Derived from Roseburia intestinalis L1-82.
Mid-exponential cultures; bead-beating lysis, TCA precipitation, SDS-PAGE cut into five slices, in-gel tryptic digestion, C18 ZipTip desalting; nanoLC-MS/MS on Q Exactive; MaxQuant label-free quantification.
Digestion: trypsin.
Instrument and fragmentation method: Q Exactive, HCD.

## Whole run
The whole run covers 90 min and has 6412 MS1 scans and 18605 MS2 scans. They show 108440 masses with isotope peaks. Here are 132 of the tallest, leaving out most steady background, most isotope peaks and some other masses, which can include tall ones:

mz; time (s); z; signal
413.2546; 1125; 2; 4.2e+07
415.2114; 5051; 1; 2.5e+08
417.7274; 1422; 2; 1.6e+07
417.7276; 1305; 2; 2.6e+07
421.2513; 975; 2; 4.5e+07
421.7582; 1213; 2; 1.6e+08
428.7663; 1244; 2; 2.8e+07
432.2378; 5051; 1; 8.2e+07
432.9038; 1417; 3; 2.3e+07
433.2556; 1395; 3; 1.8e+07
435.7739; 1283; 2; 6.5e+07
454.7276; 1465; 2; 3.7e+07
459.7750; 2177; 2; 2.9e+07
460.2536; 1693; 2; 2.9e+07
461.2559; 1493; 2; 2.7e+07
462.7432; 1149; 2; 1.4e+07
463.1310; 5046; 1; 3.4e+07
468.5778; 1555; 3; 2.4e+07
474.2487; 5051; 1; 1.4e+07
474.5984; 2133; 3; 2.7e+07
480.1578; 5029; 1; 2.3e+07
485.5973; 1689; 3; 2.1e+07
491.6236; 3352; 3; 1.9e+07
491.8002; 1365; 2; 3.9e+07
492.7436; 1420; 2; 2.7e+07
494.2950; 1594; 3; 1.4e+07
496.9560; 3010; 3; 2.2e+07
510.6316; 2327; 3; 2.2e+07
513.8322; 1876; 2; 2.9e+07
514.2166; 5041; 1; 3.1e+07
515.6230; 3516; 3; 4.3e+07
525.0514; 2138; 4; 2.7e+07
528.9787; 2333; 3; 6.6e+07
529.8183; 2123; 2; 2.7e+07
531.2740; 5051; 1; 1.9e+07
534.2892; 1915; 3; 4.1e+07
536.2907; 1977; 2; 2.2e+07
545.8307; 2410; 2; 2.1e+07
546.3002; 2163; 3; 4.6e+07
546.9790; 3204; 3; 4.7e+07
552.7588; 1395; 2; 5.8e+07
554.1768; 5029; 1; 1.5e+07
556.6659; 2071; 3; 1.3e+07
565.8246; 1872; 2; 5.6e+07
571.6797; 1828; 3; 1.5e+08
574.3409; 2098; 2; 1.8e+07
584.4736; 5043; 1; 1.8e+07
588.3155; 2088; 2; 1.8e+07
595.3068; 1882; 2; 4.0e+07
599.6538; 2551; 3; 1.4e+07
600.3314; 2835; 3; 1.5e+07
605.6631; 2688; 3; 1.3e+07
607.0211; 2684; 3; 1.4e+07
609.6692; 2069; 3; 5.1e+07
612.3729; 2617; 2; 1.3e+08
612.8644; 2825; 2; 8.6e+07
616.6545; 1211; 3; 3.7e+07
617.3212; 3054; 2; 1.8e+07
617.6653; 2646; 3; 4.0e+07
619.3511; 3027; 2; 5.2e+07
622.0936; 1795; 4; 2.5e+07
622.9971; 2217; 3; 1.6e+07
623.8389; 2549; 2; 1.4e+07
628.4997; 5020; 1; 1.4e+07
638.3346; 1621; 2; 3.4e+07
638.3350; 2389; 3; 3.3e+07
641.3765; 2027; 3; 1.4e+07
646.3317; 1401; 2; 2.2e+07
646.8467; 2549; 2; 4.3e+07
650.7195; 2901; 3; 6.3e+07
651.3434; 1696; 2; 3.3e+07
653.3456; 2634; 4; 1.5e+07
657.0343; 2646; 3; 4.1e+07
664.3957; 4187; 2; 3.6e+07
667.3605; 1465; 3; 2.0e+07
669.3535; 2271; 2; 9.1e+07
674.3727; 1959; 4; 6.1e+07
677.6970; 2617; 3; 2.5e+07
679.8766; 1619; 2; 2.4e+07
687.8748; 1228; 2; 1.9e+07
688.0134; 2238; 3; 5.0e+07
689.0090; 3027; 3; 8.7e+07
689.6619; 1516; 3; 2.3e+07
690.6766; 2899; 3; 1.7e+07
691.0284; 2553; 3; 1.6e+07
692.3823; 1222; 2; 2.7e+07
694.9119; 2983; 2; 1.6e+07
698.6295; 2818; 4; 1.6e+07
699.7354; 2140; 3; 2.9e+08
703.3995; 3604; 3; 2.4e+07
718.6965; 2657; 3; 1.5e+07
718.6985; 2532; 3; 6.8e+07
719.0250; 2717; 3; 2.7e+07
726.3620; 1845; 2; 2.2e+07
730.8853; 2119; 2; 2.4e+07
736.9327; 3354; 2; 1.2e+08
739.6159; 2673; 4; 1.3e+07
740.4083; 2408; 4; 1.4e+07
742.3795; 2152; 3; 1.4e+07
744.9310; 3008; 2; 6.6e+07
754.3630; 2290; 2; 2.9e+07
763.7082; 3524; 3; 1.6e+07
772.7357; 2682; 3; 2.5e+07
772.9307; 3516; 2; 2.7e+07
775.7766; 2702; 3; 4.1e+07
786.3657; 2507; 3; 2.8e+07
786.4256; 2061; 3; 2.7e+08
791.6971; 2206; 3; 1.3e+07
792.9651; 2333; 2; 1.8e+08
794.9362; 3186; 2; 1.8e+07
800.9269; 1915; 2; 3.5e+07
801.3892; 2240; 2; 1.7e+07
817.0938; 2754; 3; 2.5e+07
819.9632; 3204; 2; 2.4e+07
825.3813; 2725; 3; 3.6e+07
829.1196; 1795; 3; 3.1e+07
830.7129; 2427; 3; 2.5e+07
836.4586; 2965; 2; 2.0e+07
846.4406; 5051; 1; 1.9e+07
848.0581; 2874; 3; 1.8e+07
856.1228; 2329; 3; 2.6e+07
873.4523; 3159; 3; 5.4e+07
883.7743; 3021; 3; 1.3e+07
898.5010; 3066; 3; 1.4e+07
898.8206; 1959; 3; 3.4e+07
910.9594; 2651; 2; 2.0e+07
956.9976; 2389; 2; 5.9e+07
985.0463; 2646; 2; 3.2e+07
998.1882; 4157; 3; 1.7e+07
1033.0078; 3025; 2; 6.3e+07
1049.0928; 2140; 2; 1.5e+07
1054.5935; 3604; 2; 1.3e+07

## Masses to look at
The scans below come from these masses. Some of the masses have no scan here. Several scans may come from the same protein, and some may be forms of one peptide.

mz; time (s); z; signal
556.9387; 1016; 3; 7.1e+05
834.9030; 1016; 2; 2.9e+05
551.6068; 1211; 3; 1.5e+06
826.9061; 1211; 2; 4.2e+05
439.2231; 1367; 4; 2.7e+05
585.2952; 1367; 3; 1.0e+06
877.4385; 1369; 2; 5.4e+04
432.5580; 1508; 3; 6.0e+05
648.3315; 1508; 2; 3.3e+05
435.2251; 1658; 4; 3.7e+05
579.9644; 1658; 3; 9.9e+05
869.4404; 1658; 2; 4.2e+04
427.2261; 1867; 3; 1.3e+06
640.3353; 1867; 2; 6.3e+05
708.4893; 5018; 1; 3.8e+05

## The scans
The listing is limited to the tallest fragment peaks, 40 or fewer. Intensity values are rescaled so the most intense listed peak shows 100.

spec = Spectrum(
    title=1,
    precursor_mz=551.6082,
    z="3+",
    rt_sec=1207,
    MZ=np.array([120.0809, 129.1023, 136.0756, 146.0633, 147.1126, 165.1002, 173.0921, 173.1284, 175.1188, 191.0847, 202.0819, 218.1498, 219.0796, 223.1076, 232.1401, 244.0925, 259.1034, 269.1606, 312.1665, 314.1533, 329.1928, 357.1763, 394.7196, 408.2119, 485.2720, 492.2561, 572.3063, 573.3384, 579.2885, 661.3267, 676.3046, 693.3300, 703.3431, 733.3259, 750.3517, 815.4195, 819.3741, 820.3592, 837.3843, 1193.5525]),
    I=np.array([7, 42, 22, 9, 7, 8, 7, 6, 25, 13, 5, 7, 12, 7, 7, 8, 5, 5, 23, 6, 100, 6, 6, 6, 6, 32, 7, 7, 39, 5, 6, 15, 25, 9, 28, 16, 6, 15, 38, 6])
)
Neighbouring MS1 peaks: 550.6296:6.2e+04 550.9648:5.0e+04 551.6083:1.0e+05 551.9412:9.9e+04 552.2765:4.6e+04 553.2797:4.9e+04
Ranked matches:
1. MSLKNELSGNSYPGR	99%
Source protein: Inosine monophosphate cyclohydrolase-like domain-containing protein (RIL182_03083, A0AAQ2Z8L9)
Peak identities:
- immonium Y, 136.08
- y3^2, 165.10
- y1, 175.12
- a2, 191.08
- NS internal, 202.08
- b2, 219.08
- y2, 232.14
- NE internal, 244.09
- SGN internal, 259.10
- y3-NH3, 312.17
- b3-H2O, 314.15
- y3, 329.19
- NEL internal, 357.18
- LKNE internal, 485.27
- y4, 492.26
- y5, 579.29
- y12^2, 661.33
- y6-NH3, 676.30
- y6, 693.33
- b6, 703.34
- y7-NH3, 733.33
- y7, 750.35
- y8-H2O, 819.37
- y8-NH3, 820.36
- y8, 837.38
- y11, 1193.55

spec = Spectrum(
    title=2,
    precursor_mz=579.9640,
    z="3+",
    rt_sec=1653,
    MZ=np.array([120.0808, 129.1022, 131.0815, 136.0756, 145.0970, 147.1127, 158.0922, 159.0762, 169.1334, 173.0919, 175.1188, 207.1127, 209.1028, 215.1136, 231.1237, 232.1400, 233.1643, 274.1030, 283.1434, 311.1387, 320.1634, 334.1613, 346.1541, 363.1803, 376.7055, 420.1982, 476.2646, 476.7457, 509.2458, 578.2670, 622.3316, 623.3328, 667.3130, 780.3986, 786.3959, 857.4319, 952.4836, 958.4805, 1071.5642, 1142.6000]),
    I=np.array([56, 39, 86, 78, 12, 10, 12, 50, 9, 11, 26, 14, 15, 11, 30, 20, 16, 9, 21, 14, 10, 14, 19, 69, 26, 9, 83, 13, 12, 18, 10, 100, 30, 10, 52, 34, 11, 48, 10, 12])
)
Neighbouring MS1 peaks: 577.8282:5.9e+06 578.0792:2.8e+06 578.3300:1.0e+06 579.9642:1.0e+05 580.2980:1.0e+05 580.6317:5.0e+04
Ranked matches:
1. SADGKHAITAYFIMGR	99%
Source protein: Inosine monophosphate cyclohydrolase-like domain-containing protein (RIL182_03083, A0AAQ2Z8L9)
Peak identities:
- immonium F, 120.08
- a2, 131.08
- immonium Y, 136.08
- TA-CO internal, 145.10
- y1-NH3, 158.09
- b2, 159.08
- TA internal, 173.09
- y1, 175.12
- HA internal, 209.10
- y2-NH3, 215.11
- y2, 232.14
- b3, 274.10
- YF-CO internal, 283.14
- YF internal, 311.14
- b7^2, 334.16
- y3-NH3, 346.15
- y3, 363.18
- y4, 476.26
- b10^2, 476.75
- b6-H2O, 578.27
- y5, 623.33
- b7, 667.31
- b8, 780.40
- y6, 786.40
- y7, 857.43
- b10, 952.48
- y8, 958.48
- y9, 1071.56
- y10, 1142.60

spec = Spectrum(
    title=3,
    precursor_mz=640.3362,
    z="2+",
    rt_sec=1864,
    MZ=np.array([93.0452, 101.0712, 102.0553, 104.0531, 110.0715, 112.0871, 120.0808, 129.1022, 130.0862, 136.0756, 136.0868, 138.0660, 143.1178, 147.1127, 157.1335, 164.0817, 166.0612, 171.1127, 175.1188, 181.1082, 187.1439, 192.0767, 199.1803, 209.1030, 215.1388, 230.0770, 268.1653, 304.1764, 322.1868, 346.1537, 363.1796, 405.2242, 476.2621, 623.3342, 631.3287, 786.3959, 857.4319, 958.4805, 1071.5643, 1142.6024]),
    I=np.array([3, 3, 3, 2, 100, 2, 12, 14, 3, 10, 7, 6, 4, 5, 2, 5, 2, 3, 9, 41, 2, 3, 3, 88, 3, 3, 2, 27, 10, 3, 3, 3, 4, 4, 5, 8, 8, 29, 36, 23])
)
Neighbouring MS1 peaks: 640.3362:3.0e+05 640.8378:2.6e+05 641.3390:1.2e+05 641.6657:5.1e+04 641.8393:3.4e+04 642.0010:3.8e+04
Against scan 2, the neutral mass is about 458.21 Da lighter. The peaks in common include that scan's y3, y4, y5, y6, y7, y8, y9 and y10. Shifted by that mass: that scan's b7 to 209.10 (b2 here), b8 to 322.19 (b3 here).
Ranked matches:
1. HAITAYFIMGR	99%
Source protein: Inosine monophosphate cyclohydrolase-like domain-containing protein (RIL182_03083, A0AAQ2Z8L9)
Peak identities:
- immonium M, 104.05
- immonium H, 110.07
- immonium R-NH3, 112.09
- immonium F, 120.08
- immonium Y, 136.08
- y1, 175.12
- a2, 181.11
- IT-CO internal, 187.14
- b2, 209.10
- IT internal, 215.14
- b3-H2O, 304.18
- b3, 322.19
- y3-NH3, 346.15
- y3, 363.18
- b4-H2O, 405.22
- y4, 476.26
- y5, 623.33
- precursor-H2O^2, 631.33
- y6, 786.40
- y7, 857.43
- y8, 958.48
- y9, 1071.56
- y10, 1142.60

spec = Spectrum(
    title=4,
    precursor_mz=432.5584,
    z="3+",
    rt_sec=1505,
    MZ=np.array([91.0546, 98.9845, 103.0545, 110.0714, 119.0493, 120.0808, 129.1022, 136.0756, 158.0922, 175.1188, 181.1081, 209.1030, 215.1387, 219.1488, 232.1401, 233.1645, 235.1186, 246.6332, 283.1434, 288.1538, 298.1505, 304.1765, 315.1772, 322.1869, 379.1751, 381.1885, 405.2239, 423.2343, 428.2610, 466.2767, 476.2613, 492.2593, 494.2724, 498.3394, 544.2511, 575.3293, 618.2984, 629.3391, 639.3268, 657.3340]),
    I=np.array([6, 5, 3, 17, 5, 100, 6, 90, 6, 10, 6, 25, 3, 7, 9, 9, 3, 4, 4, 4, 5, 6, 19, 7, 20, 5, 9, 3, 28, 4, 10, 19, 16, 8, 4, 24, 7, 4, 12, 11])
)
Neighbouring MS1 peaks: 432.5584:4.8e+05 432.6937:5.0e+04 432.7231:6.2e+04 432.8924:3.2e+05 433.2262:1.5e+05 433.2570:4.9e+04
Compared with scan 3, this peptide measures about 16.00 Da heavier. Recurring here: that scan's b2, b3 and y1. Moved by the same mass: scan 3's y3 to 379.18, y4 to 492.26, y5 to 639.33.
Ranked matches:
1. HAITAYFIM[+15.9949]GR	99%
Source protein: Inosine monophosphate cyclohydrolase-like domain-containing protein (RIL182_03083, A0AAQ2Z8L9)
Peak identities:
- immonium H, 110.07
- immonium F, 120.08
- immonium Y, 136.08
- y1-NH3, 158.09
- y1, 175.12
- a2, 181.11
- b2, 209.10
- IT internal, 215.14
- y2, 232.14
- y4^2, 246.63
- b3-H2O, 304.18
- y3-CH4SO, 315.18
- b3, 322.19
- y3, 379.18
- b4-H2O, 405.22
- b4, 423.23
- y4-CH4SO, 428.26
- a5, 466.28
- b5-H2O, 476.26
- y4, 492.26
- b5, 494.27
- y5-CH4SO, 575.33
- a6, 629.34
- y5, 639.33
- b6, 657.33

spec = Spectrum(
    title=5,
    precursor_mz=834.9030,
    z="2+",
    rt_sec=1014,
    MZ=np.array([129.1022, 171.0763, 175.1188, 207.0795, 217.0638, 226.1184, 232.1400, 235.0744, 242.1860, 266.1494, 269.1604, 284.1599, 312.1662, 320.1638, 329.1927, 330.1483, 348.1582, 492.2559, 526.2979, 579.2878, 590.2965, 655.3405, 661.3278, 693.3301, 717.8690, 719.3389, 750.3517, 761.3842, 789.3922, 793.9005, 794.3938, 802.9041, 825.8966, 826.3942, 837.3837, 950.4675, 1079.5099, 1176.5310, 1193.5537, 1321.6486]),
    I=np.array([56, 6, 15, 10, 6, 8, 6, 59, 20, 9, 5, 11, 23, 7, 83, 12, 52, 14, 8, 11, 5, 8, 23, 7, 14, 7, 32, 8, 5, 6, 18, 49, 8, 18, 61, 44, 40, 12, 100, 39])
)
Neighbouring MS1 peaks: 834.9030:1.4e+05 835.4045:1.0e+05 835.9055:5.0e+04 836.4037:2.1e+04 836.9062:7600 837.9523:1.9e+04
Against scan 1, the neutral mass is about 15.99 Da heavier. Recurring here: scan 1's y3, y4, y5, y6, y7, y8, y11 and y12^2. Moved by the same mass: scan 1's b2 to 235.07, b6 to 719.34.
Ranked matches:
1. M[+15.9949]SLKNELSGNSYPGR	99%
Source protein: Inosine monophosphate cyclohydrolase-like domain-containing protein (RIL182_03083, A0AAQ2Z8L9)
Peak identities:
- b2-CH4SO, 171.08
- y1, 175.12
- a2, 207.08
- b2-H2O, 217.06
- y2, 232.14
- b2, 235.07
- LK internal, 242.19
- b3-CH4SO, 284.16
- y3-NH3, 312.17
- a3, 320.16
- y3, 329.19
- b3-H2O, 330.15
- b3, 348.16
- y4, 492.26
- b5-CH4SO, 526.30
- y5, 579.29
- b5, 590.30
- b6-CH4SO, 655.34
- y12^2, 661.33
- y6, 693.33
- y13^2, 717.87
- b6, 719.34
- y7, 750.35
- y14^2, 761.38
- precursor-CH4SO^2, 802.90
- precursor-H2O^2, 825.90
- precursor-NH3^2, 826.39
- y8, 837.38
- y9, 950.47
- y10, 1079.51
- y11-NH3, 1176.53
- y11, 1193.55
- y12, 1321.65

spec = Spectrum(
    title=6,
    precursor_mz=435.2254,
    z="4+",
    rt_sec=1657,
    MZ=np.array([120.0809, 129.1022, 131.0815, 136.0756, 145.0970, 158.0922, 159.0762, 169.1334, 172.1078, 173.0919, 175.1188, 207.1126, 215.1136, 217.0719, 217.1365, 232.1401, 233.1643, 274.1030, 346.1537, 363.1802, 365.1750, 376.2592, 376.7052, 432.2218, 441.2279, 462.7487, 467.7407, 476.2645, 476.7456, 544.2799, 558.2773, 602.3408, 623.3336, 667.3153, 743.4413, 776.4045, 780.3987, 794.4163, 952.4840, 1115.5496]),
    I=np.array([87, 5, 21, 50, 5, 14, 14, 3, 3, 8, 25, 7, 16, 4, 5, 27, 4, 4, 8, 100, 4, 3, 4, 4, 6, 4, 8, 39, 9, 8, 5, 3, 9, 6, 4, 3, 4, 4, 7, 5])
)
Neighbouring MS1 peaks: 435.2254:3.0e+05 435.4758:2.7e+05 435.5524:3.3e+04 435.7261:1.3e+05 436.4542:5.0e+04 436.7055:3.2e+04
Same neutral mass as scan 2, in a different charge state and at about the same time. The peaks in common include scan 2's b8, b10, b10^2, y1, y2, y3, y4 and y5.
Ranked matches:
1. SADGKHAITAYFIMGR	99%
Source protein: Inosine monophosphate cyclohydrolase-like domain-containing protein (RIL182_03083, A0AAQ2Z8L9)
Peak identities:
- immonium F, 120.08
- a2, 131.08
- immonium Y, 136.08
- TA-CO internal, 145.10
- y1-NH3, 158.09
- b2, 159.08
- TA internal, 173.09
- y1, 175.12
- y2-NH3, 215.11
- y2, 232.14
- b3, 274.10
- y3-NH3, 346.15
- y3, 363.18
- b9-H2O^2, 432.22
- b9^2, 441.23
- b10-H2O^2, 467.74
- y4, 476.26
- b10^2, 476.75
- b11^2, 558.28
- y5, 623.33
- b7, 667.32
- b8, 780.40
- b10, 952.48
- b11, 1115.55

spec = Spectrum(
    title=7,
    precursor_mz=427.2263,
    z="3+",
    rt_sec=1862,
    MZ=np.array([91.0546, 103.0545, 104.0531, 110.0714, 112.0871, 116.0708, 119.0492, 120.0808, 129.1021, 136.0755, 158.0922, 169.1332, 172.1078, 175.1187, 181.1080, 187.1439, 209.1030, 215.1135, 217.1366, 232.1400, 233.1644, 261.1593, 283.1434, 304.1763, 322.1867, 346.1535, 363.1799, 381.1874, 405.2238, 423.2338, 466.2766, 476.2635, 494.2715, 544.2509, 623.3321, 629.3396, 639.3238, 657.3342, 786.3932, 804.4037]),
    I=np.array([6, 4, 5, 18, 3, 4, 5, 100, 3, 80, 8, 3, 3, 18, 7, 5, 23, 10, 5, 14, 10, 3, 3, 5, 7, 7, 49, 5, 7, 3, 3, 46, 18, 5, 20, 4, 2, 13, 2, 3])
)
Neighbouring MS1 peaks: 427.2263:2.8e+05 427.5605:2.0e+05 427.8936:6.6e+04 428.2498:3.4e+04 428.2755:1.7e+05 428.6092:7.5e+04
Same neutral mass as scan 3, in a different charge state and at about the same time. Recurring here: scan 3's b2, b3, y1, y3, y4, y5 and y6.
Ranked matches:
1. HAITAYFIMGR	99%
Source protein: Inosine monophosphate cyclohydrolase-like domain-containing protein (RIL182_03083, A0AAQ2Z8L9)
Peak identities:
- immonium M, 104.05
- immonium H, 110.07
- immonium R-NH3, 112.09
- immonium F, 120.08
- immonium Y, 136.08
- y1-NH3, 158.09
- y1, 175.12
- a2, 181.11
- b2, 209.10
- y2-NH3, 215.11
- y2, 232.14
- FI-CO internal, 233.16
- FI internal, 261.16
- b3-H2O, 304.18
- b3, 322.19
- y3-NH3, 346.15
- y3, 363.18
- b4-H2O, 405.22
- b4, 423.23
- a5, 466.28
- y4, 476.26
- b5, 494.27
- y5, 623.33
- a6, 629.34
- b6-H2O, 639.32
- b6, 657.33
- y6, 786.39
- b7, 804.40

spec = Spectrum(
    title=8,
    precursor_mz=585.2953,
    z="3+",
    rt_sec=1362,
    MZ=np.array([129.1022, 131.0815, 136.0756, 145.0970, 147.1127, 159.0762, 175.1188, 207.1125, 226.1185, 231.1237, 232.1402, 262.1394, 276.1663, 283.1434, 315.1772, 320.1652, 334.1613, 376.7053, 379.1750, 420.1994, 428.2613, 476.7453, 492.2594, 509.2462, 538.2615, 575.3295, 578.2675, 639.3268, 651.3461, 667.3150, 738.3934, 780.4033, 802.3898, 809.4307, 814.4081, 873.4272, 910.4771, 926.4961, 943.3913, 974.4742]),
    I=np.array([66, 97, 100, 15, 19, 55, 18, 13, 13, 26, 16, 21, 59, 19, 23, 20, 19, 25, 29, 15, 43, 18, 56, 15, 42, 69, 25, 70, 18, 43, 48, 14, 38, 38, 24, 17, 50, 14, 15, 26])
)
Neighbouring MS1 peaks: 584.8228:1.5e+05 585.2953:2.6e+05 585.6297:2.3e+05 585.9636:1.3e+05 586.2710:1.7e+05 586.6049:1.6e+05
Relative to scan 6, the neutral mass is about 15.99 Da heavier. The peaks in common include scan 6's b2, b7, b8, b10^2, y1 and y2. Shifted by that mass: that scan's y3 to 379.18, y4 to 492.26, y5 to 639.33.
Ranked matches:
1. SADGKHAITAYFIM[+15.9949]GR	99%
Source protein: Inosine monophosphate cyclohydrolase-like domain-containing protein (RIL182_03083, A0AAQ2Z8L9)
Peak identities:
- a2, 131.08
- immonium Y, 136.08
- b2, 159.08
- y1, 175.12
- y2, 232.14
- y3-CH4SO, 315.18
- y5^2, 320.17
- b7^2, 334.16
- y3, 379.18
- y4-CH4SO, 428.26
- b10^2, 476.75
- y4, 492.26
- y5-CH4SO, 575.33
- b6-H2O, 578.27
- y5, 639.33
- b7, 667.32
- y6-CH4SO, 738.39
- b8, 780.40
- y6, 802.39
- y7-CH4SO, 809.43
- y7, 873.43
- y8-CH4SO, 910.48
- y8, 974.47

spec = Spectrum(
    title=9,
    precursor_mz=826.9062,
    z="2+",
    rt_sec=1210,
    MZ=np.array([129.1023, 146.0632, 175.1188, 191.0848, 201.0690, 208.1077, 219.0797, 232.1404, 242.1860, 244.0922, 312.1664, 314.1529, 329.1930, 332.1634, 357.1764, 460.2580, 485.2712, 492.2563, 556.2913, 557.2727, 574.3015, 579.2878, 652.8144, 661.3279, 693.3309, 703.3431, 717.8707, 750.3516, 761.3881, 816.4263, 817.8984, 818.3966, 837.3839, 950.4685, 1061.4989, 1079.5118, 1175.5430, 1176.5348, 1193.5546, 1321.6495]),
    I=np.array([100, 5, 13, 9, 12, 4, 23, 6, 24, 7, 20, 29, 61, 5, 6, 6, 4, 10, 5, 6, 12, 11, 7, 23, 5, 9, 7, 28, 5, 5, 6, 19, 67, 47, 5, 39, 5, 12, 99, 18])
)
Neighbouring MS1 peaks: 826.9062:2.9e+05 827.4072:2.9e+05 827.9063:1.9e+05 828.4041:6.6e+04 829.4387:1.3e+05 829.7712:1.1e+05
Same neutral mass as scan 1, in a different charge state and at about the same time. The peaks in common include scan 1's y3, y4, y5, y6, y7, y8, y11 and y12^2.
Ranked matches:
1. MSLKNELSGNSYPGR	99%
Source protein: Inosine monophosphate cyclohydrolase-like domain-containing protein (RIL182_03083, A0AAQ2Z8L9)
Peak identities:
- y1, 175.12
- a2, 191.08
- b2-H2O, 201.07
- b2, 219.08
- y2, 232.14
- LK internal, 242.19
- NE internal, 244.09
- y3-NH3, 312.17
- b3-H2O, 314.15
- y3, 329.19
- b3, 332.16
- NEL internal, 357.18
- b4, 460.26
- LKNE internal, 485.27
- y4, 492.26
- b5-H2O, 556.29
- b5-NH3, 557.27
- b5, 574.30
- y5, 579.29
- y12-NH3^2, 652.81
- y12^2, 661.33
- y6, 693.33
- b6, 703.34
- y13^2, 717.87
- y7, 750.35
- y14^2, 761.39
- b7, 816.43
- precursor-H2O^2, 817.90
- precursor-NH3^2, 818.40
- y8, 837.38
- y9, 950.47
- y10-H2O, 1061.50
- y10, 1079.51
- y11-H2O, 1175.54
- y11-NH3, 1176.53
- y11, 1193.55
- y12, 1321.65

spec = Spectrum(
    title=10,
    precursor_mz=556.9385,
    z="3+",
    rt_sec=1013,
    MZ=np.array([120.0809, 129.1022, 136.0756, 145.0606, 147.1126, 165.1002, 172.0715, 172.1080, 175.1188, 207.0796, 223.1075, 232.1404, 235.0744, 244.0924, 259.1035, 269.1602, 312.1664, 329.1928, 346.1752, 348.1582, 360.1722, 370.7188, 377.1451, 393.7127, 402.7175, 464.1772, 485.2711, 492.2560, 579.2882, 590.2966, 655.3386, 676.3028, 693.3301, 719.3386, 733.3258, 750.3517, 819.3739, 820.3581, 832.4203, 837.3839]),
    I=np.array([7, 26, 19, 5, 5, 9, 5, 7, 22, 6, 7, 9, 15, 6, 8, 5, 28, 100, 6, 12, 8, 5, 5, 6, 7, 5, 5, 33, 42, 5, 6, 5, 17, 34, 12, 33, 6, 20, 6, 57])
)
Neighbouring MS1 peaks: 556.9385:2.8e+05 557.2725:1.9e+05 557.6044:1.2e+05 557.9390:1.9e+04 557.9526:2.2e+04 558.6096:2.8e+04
Same neutral mass as scan 5, at another charge and at about the same time. The peaks in common include scan 5's y1, y2, y3, y4, y5, y6, y7 and y8.
Ranked matches:
1. M[+15.9949]SLKNELSGNSYPGR	99%
Source protein: Inosine monophosphate cyclohydrolase-like domain-containing protein (RIL182_03083, A0AAQ2Z8L9)
Peak identities:
- immonium Y, 136.08
- SG internal, 145.06
- y3^2, 165.10
- GN internal, 172.07
- y1, 175.12
- a2, 207.08
- y2, 232.14
- b2, 235.07
- NE internal, 244.09
- SGN internal, 259.10
- y3-NH3, 312.17
- y3, 329.19
- b3, 348.16
- b6^2, 360.17
- LKNE internal, 485.27
- y4, 492.26
- y5, 579.29
- b5, 590.30
- b6-CH4SO, 655.34
- y6-NH3, 676.30
- y6, 693.33
- b6, 719.34
- y7-NH3, 733.33
- y7, 750.35
- y8-H2O, 819.37
- y8-NH3, 820.36
- b7, 832.42
- y8, 837.38

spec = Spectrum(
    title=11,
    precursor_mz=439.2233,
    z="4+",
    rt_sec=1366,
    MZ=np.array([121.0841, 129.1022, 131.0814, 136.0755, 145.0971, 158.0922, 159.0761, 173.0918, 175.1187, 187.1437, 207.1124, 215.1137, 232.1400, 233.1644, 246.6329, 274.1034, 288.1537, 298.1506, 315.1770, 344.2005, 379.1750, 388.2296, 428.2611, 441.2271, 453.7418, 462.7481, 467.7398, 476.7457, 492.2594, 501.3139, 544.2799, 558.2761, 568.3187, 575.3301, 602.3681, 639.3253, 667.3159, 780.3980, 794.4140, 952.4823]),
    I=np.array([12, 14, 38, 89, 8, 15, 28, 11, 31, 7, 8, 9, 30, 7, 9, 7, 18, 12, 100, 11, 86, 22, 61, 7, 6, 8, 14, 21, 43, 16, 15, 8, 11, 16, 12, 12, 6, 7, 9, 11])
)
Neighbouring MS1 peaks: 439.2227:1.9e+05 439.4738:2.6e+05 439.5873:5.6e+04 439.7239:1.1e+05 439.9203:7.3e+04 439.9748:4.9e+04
Same neutral mass as scan 8, at another charge and at about the same time. Recurring here: that scan's b7, b8, b10^2, y1, y2, y3, y4 and y5.
Ranked matches:
1. SADGKHAITAYFIM[+15.9949]GR	99%
Source protein: Inosine monophosphate cyclohydrolase-like domain-containing protein (RIL182_03083, A0AAQ2Z8L9)
Peak identities:
- a2, 131.08
- immonium Y, 136.08
- TA-CO internal, 145.10
- y1-NH3, 158.09
- b2, 159.08
- TA internal, 173.09
- y1, 175.12
- y2-NH3, 215.11
- y2, 232.14
- y4^2, 246.63
- b3, 274.10
- y3-CH4SO, 315.18
- y3, 379.18
- y4-CH4SO, 428.26
- b9^2, 441.23
- b10-H2O^2, 467.74
- b10^2, 476.75
- y4, 492.26
- y9^2, 544.28
- b11^2, 558.28
- y5-CH4SO, 575.33
- y5, 639.33
- b7, 667.32
- b8, 780.40
- b10, 952.48

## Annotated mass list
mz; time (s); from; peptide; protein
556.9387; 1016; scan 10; M[+15.9949]SLKNELSGNSYPGR; Inosine monophosphate cyclohydrolase-like domain-containing protein (A0AAQ2Z8L9)
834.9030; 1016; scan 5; M[+15.9949]SLKNELSGNSYPGR; Inosine monophosphate cyclohydrolase-like domain-containing protein (A0AAQ2Z8L9)
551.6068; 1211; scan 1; MSLKNELSGNSYPGR; Inosine monophosphate cyclohydrolase-like domain-containing protein (A0AAQ2Z8L9)
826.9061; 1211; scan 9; MSLKNELSGNSYPGR; Inosine monophosphate cyclohydrolase-like domain-containing protein (A0AAQ2Z8L9)
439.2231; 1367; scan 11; SADGKHAITAYFIM[+15.9949]GR; Inosine monophosphate cyclohydrolase-like domain-containing protein (A0AAQ2Z8L9)
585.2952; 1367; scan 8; SADGKHAITAYFIM[+15.9949]GR; Inosine monophosphate cyclohydrolase-like domain-containing protein (A0AAQ2Z8L9)
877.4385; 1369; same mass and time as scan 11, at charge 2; SADGKHAITAYFIM[+15.9949]GR; Inosine monophosphate cyclohydrolase-like domain-containing protein (A0AAQ2Z8L9)
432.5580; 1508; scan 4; HAITAYFIM[+15.9949]GR; Inosine monophosphate cyclohydrolase-like domain-containing protein (A0AAQ2Z8L9)
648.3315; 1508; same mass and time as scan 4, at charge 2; HAITAYFIM[+15.9949]GR; Inosine monophosphate cyclohydrolase-like domain-containing protein (A0AAQ2Z8L9)
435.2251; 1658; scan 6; SADGKHAITAYFIMGR; Inosine monophosphate cyclohydrolase-like domain-containing protein (A0AAQ2Z8L9)
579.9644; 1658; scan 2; SADGKHAITAYFIMGR; Inosine monophosphate cyclohydrolase-like domain-containing protein (A0AAQ2Z8L9)
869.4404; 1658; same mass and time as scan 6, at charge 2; SADGKHAITAYFIMGR; Inosine monophosphate cyclohydrolase-like domain-containing protein (A0AAQ2Z8L9)
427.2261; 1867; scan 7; HAITAYFIMGR; Inosine monophosphate cyclohydrolase-like domain-containing protein (A0AAQ2Z8L9)
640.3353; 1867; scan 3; HAITAYFIMGR; Inosine monophosphate cyclohydrolase-like domain-containing protein (A0AAQ2Z8L9)
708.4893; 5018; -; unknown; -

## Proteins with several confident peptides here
- Scans 1, 2, 3, 4, 5, 6, 7, 8, 9, 10 and 11: 3 peptides of Inosine monophosphate cyclohydrolase-like domain-containing protein (RIL182_03083, A0AAQ2Z8L9). These scans cover residues 4-18 and 25-40 of its 237 residues.